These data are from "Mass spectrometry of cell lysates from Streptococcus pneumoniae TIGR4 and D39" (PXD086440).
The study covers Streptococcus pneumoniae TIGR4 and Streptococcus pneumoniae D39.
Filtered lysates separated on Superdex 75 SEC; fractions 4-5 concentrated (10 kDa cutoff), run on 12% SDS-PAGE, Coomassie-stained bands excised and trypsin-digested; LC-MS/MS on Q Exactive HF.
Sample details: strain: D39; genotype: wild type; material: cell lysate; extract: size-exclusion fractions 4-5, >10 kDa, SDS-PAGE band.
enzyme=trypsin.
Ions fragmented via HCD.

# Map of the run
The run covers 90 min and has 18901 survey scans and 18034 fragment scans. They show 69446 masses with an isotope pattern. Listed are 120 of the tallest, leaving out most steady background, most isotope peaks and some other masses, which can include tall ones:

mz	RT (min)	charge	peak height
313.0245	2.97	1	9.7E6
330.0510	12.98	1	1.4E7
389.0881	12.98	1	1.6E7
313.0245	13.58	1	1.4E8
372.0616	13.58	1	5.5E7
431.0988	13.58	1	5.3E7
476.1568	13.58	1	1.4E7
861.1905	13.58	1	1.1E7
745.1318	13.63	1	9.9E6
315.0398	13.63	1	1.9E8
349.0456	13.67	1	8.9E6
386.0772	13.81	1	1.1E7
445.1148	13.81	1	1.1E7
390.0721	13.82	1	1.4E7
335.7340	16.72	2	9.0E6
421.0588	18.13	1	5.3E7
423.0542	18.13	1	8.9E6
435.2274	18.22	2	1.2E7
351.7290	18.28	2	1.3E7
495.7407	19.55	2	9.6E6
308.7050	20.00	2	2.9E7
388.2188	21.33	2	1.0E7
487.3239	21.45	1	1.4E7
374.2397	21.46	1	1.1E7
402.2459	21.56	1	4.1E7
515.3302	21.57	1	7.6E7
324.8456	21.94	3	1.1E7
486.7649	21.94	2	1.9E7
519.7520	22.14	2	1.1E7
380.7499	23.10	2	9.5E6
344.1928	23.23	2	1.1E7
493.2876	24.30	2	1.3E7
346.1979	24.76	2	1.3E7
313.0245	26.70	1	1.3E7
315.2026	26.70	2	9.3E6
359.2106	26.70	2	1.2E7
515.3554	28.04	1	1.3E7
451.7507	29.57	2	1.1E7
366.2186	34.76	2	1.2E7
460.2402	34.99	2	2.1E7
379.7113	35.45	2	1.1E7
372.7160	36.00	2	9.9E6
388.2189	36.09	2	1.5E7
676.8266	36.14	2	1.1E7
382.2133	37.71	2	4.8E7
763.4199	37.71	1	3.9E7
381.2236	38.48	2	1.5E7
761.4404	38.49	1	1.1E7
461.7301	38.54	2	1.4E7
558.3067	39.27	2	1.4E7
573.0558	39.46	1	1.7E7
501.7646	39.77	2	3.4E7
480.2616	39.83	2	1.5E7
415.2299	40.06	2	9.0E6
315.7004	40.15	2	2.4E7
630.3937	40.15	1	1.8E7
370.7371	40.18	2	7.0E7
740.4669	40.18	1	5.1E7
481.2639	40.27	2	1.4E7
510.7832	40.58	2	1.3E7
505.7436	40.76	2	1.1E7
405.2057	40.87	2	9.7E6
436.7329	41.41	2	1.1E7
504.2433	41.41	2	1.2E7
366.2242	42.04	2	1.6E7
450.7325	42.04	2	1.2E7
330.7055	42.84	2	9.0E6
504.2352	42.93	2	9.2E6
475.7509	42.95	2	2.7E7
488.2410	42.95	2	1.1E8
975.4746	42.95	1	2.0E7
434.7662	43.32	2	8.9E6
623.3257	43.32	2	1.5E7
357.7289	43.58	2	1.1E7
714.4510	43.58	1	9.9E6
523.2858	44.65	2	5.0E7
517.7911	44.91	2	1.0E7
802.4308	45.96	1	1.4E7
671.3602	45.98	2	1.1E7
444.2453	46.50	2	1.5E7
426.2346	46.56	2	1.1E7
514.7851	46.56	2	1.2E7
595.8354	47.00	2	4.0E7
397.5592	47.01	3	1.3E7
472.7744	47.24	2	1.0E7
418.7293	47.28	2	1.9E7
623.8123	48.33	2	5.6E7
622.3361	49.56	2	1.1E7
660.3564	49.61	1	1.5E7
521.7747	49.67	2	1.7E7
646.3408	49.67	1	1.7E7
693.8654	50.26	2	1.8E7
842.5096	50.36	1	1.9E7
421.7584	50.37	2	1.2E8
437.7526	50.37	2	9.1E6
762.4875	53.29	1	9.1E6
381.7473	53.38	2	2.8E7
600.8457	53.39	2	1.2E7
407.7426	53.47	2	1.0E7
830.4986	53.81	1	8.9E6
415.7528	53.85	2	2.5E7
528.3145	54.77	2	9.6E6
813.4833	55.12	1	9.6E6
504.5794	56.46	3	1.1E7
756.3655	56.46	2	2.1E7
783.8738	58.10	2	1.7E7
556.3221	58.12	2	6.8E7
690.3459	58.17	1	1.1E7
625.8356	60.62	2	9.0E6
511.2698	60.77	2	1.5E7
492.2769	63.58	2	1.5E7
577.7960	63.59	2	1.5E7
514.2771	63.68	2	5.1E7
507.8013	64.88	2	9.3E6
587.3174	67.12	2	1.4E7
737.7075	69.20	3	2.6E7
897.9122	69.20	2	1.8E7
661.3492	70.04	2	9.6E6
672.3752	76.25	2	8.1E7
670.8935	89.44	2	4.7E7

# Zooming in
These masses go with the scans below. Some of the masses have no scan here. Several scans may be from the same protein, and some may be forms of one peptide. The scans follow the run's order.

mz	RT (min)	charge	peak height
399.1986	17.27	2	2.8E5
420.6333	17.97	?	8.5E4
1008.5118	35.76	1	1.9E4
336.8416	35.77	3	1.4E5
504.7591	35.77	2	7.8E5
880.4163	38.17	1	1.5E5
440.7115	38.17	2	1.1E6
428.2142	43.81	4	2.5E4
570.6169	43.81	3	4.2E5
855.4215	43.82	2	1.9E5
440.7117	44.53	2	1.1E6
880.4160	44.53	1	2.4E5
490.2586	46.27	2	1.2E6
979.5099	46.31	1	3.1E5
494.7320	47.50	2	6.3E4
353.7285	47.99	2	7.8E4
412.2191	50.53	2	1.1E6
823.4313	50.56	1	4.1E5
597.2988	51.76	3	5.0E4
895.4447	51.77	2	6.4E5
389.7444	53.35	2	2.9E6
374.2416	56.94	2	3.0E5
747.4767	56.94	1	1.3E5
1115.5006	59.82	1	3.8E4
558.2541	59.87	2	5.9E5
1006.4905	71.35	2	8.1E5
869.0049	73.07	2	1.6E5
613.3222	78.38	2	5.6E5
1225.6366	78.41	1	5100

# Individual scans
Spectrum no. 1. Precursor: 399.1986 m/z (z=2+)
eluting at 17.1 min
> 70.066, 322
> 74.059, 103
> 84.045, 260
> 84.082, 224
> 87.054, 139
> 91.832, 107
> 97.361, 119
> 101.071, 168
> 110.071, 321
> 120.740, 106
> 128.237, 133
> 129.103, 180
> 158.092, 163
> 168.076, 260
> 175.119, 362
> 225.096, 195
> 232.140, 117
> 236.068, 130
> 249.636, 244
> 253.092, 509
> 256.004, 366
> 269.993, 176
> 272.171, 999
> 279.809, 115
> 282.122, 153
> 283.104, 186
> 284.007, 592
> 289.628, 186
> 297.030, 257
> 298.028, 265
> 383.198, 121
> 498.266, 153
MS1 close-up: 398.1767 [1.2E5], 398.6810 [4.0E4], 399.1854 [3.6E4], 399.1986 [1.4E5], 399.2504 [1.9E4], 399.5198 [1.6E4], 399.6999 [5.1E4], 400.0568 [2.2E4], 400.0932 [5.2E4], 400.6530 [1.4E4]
Assigned peaks: 175.12 (y1 +R); 272.17 (y2 +P); 498.27 (y4 +PE); 249.64 (y4(2+)); 383.20 (y3-H2O); 168.08 (b2-H2O); 282.12 (b3-H2O); 283.10 (b3-NH3); 101.07 (a1); 158.09 (a2); 70.07 (imm. P); 84.05 (imm. E-H2O); 87.05 (imm. N)
Best hit: QGNPEPR
Match confidence: toss-up, 45%
Also possible: another sequence or form (toss-up, 55%)

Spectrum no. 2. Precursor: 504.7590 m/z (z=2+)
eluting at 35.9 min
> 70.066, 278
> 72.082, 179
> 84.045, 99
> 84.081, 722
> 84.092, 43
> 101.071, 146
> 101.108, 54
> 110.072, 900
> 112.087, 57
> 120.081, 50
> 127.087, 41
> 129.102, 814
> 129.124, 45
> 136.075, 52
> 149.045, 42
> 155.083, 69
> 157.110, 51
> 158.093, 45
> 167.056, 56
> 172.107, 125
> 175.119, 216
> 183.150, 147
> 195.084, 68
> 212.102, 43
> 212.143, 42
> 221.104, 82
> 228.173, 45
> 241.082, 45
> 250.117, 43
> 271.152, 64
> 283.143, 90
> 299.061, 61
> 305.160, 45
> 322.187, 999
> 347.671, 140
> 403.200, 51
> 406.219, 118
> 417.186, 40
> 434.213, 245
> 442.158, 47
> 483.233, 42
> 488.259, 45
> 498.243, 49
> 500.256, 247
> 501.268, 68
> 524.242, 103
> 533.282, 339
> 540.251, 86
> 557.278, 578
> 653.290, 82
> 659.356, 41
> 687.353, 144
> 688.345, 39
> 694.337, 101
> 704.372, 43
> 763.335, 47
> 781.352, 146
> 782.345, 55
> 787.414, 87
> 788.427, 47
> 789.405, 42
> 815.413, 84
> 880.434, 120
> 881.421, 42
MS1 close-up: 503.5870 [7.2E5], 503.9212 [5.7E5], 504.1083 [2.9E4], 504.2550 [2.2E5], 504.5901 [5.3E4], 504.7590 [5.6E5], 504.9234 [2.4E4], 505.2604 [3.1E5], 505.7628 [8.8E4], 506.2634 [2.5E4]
Assigned peaks: 175.12 (y1 +R); 322.19 (y2 +F); 524.24 (y4 +SD); 653.29 (y5 +E); 781.35 (y6 +Q); 228.17 (b2 +KV); 157.11 (y1-H2O); 158.09 (y1-NH3); 305.16 (y2-NH3); 763.34 (y6-H2O); 101.11 (a1); 72.08 (imm. V); 84.05 (imm. E-H2O); 84.08 (imm. K-NH3); 101.07 (imm. Q); 112.09 (imm. R-NH3); 120.08 (imm. F)
Best hit: KVQESDFR
Match confidence: near certain, 99%
Also possible: none
Probably mixed in: RNYVPGQHGPNNR (3+, m/z 503.59): 271.15 (b2); 434.21 (b3); 500.26 (y4); 533.28 (b4); 557.28 (y5); 687.35 (b6); 694.34 (y6); 815.41 (b7)

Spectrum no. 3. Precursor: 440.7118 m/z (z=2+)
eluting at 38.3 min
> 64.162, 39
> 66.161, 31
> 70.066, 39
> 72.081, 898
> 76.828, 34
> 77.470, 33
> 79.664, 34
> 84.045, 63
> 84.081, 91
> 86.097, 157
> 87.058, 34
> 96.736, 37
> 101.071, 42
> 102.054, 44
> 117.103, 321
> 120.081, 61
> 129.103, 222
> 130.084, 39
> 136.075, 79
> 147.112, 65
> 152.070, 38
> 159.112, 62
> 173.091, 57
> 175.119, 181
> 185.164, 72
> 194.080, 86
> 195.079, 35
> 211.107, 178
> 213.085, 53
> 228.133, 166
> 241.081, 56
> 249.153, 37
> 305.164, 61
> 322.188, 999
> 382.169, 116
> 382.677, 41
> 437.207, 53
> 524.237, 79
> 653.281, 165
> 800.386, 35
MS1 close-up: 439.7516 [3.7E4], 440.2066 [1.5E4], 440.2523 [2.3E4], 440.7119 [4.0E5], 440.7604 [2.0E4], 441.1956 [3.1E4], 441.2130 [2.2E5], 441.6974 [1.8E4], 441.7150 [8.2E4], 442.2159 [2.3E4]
Compared with scan 2, this peptide measures about 128.09 Da lighter. Recurring here: that scan's y1, y2, y4 and y5.
Assigned peaks: 175.12 (y1 +R); 322.19 (y2 +F); 437.21 (y3 +D); 524.24 (y4 +S); 653.28 (y5 +E); 228.13 (b2 +VQ); 305.16 (y2-NH3); 382.17 (y6-H2O(2+)); 211.11 (b2-NH3); 72.08 (imm. V); 84.05 (imm. E-H2O); 101.07 (imm. Q); 102.05 (imm. E); 120.08 (imm. F)
Best hit: VQESDFR
Match confidence: near certain, 99%
Also possible: none

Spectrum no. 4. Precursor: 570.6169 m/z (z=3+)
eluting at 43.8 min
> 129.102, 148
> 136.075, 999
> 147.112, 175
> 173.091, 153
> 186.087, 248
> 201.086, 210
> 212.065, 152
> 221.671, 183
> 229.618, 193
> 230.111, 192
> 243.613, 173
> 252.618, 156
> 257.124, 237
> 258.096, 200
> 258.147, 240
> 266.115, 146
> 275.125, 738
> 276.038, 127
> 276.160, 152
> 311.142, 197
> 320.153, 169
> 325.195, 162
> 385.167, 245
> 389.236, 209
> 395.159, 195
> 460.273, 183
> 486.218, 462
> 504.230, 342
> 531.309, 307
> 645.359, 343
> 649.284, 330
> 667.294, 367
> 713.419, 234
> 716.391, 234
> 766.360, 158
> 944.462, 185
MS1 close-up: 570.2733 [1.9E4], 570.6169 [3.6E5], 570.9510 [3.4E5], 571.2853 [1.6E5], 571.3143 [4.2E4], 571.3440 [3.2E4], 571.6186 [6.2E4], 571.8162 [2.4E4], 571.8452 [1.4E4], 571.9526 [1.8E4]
Assigned peaks: 147.11 (y1 +K); 276.16 (y2 +E); 389.24 (y3 +L); 460.27 (y4 +A); 531.31 (y5 +A); 645.36 (y6 +N); 716.39 (y7 +A); 944.46 (y9 +NN); 275.13 (b2 +HH); 504.23 (b4 +QT); 252.62 (b4(2+)); 667.29 (b5 +Y); 766.36 (b6 +V); 129.10 (y1-H2O); 258.15 (y2-H2O); 385.17 (b3-H2O); 486.22 (b4-H2O); 243.61 (b4-H2O(2+)); 649.28 (b5-H2O); 186.09 (internal NA); 230.11 (internal QT); 257.12 (internal ANA); 136.08 (imm. Y)
Best hit: HHQTYVNNANAALEK
Match confidence: near certain, 99%
Also possible: none

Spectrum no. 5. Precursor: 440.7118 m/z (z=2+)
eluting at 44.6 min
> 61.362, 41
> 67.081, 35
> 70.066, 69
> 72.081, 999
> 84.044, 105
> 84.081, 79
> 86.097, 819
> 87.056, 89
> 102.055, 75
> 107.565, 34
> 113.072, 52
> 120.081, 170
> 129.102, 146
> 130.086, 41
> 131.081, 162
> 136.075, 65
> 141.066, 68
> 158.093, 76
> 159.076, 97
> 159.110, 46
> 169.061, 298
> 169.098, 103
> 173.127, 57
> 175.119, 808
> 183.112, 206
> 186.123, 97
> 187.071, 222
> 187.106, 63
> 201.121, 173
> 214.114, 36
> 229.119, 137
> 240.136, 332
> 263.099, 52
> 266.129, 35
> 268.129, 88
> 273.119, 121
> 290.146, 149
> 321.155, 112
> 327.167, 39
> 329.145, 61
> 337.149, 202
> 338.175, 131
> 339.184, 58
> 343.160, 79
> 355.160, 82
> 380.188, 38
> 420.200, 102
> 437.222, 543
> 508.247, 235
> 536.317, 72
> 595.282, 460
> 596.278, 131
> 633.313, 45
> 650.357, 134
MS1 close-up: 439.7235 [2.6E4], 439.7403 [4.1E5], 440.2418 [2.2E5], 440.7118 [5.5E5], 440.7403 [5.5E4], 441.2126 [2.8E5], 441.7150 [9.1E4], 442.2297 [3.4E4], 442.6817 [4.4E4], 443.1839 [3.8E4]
Assigned peaks: 175.12 (y1 +R); 290.15 (y2 +D); 508.25 (y4 +AF); 595.28 (y5 +S); 187.07 (b2 +EG); 158.09 (y1-NH3); 273.12 (y2-NH3); 169.06 (b2-H2O); 268.13 (b3-H2O); 355.16 (b4-H2O); 102.06 (a1); 159.08 (a2); 72.08 (imm. V); 84.04 (imm. E-H2O); 120.08 (imm. F)
Best hit: EGVSAFDR
Match confidence: near certain, 99%
Also possible: none

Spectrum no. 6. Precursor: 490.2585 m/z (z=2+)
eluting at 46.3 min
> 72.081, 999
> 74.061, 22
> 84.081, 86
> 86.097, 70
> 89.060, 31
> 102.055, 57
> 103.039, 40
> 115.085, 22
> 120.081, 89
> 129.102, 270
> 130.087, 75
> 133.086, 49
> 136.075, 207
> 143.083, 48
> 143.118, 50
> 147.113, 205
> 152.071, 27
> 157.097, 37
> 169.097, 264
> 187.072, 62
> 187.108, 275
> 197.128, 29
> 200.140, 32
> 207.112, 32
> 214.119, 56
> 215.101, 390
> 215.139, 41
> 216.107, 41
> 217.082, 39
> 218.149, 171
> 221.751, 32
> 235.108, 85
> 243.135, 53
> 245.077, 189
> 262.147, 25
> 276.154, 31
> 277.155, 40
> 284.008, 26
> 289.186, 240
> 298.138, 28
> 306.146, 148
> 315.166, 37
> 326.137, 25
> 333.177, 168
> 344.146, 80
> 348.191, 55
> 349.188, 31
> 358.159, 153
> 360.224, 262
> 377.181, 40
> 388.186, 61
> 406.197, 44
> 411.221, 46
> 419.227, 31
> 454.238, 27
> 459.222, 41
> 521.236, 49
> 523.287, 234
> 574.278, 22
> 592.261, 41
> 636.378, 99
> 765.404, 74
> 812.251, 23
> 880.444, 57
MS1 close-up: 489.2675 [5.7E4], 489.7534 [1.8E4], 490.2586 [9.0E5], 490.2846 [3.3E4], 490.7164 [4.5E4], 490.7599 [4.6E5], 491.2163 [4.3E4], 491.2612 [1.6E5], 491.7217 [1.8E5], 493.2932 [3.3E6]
Assigned peaks: 147.11 (y1 +K); 218.15 (y2 +A); 289.19 (y3 +A); 360.22 (y4 +A); 523.29 (y5 +Y); 262.15 (y5(2+)); 636.38 (y6 +L); 765.40 (y7 +E); 880.44 (y8 +D); 215.10 (b2 +VD); 344.15 (b3 +E); 129.10 (y1-H2O); 130.09 (y1-NH3); 200.14 (y2-H2O); 326.14 (b3-H2O); 187.11 (a2); 115.09 (internal AA-CO); 143.08 (internal AA); 207.11 (internal YA-CO); 214.12 (internal AAA); 215.14 (internal EL-CO); 217.08 (internal DE-CO); 235.11 (internal YA); 243.14 (internal EL); 245.08 (internal DE); 277.16 (internal LY); 306.15 (internal YAA); 348.19 (internal LYA); 358.16 (internal DEL); 377.18 (internal YAAA); 388.19 (internal ELY-H2O); 406.20 (internal ELY); 419.23 (internal LYAA); 72.08 (imm. V); 84.08 (imm. K-NH3); 86.10 (imm. L/I); 102.06 (imm. E); 136.08 (imm. Y); 216.11 (b2 13C)
Best hit: VDELYAAAK
Match confidence: near certain, 99%
Also possible: none

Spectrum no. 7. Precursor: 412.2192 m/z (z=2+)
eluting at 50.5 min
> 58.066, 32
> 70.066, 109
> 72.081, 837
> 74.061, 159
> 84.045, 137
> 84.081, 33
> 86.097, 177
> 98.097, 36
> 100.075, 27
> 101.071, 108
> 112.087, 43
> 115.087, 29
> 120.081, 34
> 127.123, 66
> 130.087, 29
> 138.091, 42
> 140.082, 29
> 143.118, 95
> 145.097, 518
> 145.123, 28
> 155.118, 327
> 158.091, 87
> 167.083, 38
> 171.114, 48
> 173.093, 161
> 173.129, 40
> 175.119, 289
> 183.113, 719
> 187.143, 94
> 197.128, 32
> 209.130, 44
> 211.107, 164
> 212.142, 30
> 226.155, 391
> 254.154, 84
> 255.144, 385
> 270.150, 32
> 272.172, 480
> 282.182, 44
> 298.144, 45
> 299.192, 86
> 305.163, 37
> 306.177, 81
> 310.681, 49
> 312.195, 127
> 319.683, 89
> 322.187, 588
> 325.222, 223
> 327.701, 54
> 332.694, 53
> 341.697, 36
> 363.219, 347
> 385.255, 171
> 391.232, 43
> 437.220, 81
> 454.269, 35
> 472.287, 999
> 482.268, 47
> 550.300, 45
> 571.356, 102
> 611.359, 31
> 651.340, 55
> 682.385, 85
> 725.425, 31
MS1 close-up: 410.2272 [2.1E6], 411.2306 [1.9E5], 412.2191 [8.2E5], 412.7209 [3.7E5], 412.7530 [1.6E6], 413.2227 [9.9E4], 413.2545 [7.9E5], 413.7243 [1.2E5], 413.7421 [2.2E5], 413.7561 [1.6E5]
Assigned peaks: 175.12 (y1 +R); 322.19 (y2 +F); 437.22 (y3 +D); 550.30 (y4 +L); 651.34 (y5 +T); 173.09 (b2 +TA); 158.09 (y1-NH3); 305.16 (y2-NH3); 74.06 (a1); 145.10 (a2); 86.10 (imm. L/I); 112.09 (imm. R-NH3); 120.08 (imm. F)
Best hit: TATLDFR
Match confidence: near certain, 98%
Also possible: none

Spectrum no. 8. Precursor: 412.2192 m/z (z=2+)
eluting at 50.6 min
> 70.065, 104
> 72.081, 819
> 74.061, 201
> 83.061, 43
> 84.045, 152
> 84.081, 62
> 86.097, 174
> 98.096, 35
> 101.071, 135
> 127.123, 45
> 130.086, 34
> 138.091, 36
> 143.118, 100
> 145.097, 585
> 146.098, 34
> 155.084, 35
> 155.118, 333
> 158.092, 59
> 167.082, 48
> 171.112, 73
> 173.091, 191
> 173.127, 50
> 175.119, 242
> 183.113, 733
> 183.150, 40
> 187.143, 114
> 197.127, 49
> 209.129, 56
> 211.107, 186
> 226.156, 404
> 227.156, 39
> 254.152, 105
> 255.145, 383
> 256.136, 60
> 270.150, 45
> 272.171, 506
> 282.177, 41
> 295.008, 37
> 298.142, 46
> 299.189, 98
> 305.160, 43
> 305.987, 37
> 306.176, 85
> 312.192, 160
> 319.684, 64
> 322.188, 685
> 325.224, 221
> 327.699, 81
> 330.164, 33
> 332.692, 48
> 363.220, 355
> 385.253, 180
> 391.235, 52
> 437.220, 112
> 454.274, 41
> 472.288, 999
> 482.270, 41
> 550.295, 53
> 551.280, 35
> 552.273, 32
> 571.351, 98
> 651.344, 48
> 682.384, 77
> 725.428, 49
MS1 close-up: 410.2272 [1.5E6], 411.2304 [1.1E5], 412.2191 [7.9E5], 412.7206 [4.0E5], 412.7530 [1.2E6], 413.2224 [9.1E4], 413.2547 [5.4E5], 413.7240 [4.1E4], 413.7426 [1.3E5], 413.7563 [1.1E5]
The same precursor as scan 7 and at about the same time. Shared peaks include scan 7's b2, y1, y2, y3, y4 and y5.
Assigned peaks: 175.12 (y1 +R); 322.19 (y2 +F); 437.22 (y3 +D); 550.30 (y4 +L); 651.34 (y5 +T); 173.09 (b2 +TA); 158.09 (y1-NH3); 305.16 (y2-NH3); 155.08 (b2-H2O); 74.06 (a1); 145.10 (a2); 330.16 (internal TLD); 86.10 (imm. L/I)
Best hit: TATLDFR
Match confidence: near certain, 98%
Also possible: none

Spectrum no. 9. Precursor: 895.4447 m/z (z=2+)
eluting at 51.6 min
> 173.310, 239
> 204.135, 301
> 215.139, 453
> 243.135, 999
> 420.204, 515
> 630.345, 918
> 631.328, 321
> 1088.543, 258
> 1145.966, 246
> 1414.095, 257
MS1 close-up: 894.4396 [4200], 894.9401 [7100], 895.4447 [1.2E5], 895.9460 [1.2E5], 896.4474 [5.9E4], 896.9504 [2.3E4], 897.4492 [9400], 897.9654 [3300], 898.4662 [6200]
Assigned peaks: 204.14 (y2 +GK); 420.20 (y4 +SE); 630.35 (y6 +PI); 1088.54 (y10); 243.14 (b2 +LE); 631.33 (b6); 215.14 (a2)
Best hit: LEVTSTANQDTPISEGK
Match confidence: very likely, 90%
Also possible: none

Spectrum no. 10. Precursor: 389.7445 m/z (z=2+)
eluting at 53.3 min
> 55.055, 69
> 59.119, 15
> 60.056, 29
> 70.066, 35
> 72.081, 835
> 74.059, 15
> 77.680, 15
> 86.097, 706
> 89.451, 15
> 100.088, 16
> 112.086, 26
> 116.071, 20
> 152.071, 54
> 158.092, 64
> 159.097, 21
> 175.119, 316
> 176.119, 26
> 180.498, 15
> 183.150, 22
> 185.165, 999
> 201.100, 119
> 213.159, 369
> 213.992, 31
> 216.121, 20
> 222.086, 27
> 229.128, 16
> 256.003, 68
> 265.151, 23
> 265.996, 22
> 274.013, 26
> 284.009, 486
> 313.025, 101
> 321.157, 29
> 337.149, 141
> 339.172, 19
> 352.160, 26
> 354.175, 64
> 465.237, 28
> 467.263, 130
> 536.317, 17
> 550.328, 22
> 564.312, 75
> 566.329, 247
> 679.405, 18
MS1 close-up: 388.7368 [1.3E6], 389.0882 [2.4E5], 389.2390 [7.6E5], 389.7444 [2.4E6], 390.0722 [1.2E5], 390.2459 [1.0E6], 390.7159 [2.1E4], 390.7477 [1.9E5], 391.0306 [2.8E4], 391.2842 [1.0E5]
Assigned peaks: no assignments
Best hit: unidentified

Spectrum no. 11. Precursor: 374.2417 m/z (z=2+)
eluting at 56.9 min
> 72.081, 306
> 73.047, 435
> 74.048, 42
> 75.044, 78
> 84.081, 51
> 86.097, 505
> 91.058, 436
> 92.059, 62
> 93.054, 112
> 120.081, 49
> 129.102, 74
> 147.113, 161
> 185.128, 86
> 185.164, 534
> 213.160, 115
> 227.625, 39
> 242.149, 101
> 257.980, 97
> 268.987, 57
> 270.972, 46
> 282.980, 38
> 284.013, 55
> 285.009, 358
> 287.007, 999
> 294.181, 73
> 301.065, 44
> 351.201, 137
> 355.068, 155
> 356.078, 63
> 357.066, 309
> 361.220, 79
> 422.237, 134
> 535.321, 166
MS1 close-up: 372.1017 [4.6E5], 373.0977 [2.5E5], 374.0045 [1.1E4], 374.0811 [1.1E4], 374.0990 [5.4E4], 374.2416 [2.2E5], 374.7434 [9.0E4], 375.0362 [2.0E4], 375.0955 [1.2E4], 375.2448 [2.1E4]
Assigned peaks: 147.11 (y1 +K); 294.18 (y2 +F); 351.20 (y3 +G); 422.24 (y4 +A); 535.32 (y5 +I); 213.16 (b2 +VI); 129.10 (y1-H2O); 185.16 (a2); 242.15 (internal IAG); 72.08 (imm. V); 84.08 (imm. K-NH3); 86.10 (imm. L/I); 120.08 (imm. F)
Best hit: VIIAGFK
Match confidence: near certain, 98%
Also possible: none

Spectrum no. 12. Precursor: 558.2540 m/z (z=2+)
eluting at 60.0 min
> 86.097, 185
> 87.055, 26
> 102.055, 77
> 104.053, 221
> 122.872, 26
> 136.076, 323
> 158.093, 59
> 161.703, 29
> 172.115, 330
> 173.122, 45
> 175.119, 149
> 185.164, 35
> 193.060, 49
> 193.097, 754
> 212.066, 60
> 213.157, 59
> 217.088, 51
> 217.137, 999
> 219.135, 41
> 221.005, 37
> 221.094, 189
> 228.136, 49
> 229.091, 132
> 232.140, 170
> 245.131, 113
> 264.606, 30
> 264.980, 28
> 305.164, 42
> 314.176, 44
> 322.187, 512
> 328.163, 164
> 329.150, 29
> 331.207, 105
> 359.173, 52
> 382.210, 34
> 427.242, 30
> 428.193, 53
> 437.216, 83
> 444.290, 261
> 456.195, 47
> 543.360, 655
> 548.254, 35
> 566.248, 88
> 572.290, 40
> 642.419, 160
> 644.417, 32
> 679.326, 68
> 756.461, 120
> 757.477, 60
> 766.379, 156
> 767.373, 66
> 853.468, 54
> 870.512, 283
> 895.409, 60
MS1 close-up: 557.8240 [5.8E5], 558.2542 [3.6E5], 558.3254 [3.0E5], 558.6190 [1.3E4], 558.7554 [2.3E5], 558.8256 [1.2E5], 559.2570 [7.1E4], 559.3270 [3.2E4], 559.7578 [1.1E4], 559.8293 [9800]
Assigned peaks: 175.12 (y1 +R); 322.19 (y2 +F); 437.22 (y3 +D); 566.25 (y4 +E); 766.38 (y6 +SL); 895.41 (y7 +E); 221.09 (b2 +GY); 158.09 (y1-NH3); 305.16 (y2-NH3); 548.25 (y4-H2O); 193.10 (a2); 86.10 (imm. L/I); 102.06 (imm. E); 136.08 (imm. Y)
Best hit: GYESLEDFR
Match confidence: near certain, 99%
Also possible: none
Probably mixed in: MINNVVLVGR (2+, m/z 557.82): 232.14 (y2); 245.13 (b2); 331.21 (y3); 359.17 (b3); 543.36 (y5); 572.29 (b5); 870.51 (y8)

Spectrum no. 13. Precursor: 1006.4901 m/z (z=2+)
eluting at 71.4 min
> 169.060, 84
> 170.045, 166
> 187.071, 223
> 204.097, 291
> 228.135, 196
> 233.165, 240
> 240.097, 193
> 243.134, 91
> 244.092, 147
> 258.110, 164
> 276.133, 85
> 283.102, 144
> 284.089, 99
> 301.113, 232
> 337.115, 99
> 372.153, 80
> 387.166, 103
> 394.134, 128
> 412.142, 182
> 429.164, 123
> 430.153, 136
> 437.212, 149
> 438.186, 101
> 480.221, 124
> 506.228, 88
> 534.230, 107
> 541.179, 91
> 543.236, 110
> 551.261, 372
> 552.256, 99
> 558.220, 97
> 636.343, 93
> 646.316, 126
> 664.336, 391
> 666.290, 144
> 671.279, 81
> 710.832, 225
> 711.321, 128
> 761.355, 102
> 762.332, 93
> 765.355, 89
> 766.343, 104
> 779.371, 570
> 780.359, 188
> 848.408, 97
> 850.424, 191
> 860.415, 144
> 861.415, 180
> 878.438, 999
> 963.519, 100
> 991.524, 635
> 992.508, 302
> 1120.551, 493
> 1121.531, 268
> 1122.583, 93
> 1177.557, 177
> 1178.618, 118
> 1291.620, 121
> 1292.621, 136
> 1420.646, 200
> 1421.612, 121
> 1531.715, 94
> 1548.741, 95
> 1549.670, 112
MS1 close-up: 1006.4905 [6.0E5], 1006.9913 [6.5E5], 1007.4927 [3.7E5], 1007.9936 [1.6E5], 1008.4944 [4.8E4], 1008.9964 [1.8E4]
Assigned peaks: no assignments
Best hit: no reliable match

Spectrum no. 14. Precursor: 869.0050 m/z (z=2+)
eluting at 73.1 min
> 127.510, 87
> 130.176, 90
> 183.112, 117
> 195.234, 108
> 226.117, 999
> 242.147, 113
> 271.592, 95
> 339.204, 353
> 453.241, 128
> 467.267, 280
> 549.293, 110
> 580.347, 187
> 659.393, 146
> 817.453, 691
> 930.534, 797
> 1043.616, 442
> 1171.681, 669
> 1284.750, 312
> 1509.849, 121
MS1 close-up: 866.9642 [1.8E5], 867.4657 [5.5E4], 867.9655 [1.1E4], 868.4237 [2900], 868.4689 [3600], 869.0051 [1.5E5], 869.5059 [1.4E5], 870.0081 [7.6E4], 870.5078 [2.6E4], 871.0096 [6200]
Assigned peaks: 659.39 (y7); 817.45 (y9 +GT); 930.53 (y10 +I); 1043.62 (y11 +I); 1171.68 (y12 +Q); 1284.75 (y13 +I); 1509.85 (y15 +PQ); 453.24 (b4); 549.29 (b5-NH3); 226.12 (internal PQ); 242.15 (internal QI); 339.20 (internal PQI); 580.35 (internal PQIQI)
Best hit: LNPQIQIIGTGGVLTGR
Match confidence: very likely, 90%
Also possible: none

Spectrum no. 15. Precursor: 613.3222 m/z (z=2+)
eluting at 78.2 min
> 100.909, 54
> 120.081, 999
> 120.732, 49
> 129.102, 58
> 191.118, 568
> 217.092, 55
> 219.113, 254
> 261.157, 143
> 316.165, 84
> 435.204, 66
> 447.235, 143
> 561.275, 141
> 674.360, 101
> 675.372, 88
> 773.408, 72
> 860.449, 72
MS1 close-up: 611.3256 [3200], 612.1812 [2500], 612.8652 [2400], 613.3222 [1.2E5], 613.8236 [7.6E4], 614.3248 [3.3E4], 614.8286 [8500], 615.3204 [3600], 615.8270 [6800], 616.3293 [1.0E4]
Assigned peaks: 261.16 (y2 +NK); 447.24 (y3 +W); 561.28 (y4 +N); 674.36 (y5 +I); 860.45 (y7 +SV); 219.11 (b2 +AF); 129.10 (y1-H2O); 435.20 (b4-H2O); 191.12 (a2); 120.08 (imm. F)
Best hit: AFFSVINWNK
Match confidence: near certain, 99%
Also possible: none

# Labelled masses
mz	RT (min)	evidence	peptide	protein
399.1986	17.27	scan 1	QGNPEPR (only a guess)	pyrDA, if the peptide is right
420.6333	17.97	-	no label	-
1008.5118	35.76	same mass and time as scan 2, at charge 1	KVQESDFR	pyrDA
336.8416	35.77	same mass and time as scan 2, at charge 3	KVQESDFR	pyrDA
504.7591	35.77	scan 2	KVQESDFR	pyrDA
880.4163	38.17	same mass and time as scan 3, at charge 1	VQESDFR	pyrDA
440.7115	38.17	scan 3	VQESDFR	pyrDA
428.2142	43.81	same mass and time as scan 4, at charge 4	HHQTYVNNANAALEK	sodA
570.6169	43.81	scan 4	HHQTYVNNANAALEK	sodA
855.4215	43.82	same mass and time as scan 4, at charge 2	HHQTYVNNANAALEK	sodA
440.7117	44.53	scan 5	EGVSAFDR	pyrDA
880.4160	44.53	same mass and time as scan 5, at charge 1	EGVSAFDR	pyrDA
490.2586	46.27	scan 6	VDELYAAAK	sodA
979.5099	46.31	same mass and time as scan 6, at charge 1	VDELYAAAK	sodA
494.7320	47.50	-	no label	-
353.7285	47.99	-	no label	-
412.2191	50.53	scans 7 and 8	TATLDFR	pyrDA
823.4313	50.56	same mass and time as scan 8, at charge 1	TATLDFR	pyrDA
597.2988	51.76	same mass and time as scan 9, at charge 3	LEVTSTANQDTPISEGK	sodA
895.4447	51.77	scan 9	LEVTSTANQDTPISEGK	sodA
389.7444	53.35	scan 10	no label	-
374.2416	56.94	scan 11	VIIAGFK	dapB
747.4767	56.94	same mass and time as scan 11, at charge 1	VIIAGFK	dapB
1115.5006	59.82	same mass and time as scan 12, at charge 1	GYESLEDFR	pyrDA
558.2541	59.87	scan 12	GYESLEDFR	pyrDA
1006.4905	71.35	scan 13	no label	-
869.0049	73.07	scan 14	LNPQIQIIGTGGVLTGR	pyrDA
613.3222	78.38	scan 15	AFFSVINWNK	sodA
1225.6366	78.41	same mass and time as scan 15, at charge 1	AFFSVINWNK	sodA

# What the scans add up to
- Scans 2, 3, 5, 7, 8, 12 and 14: 6 peptides of Probable dihydroorotate dehydrogenase A (fumarate) (pyrDA, Q9X9S0). These scans cover residues 46-52, 115-122, 238-254, 276-283 and 296-304 of its 311 residues. Scan 1 may belong here too.
- Scans 4, 6, 9 and 15: 4 peptides of Superoxide dismutase [Mn] (sodA, P0A4J6). These scans cover residues 31-45, 140-156 and 183-201 of its 201 residues.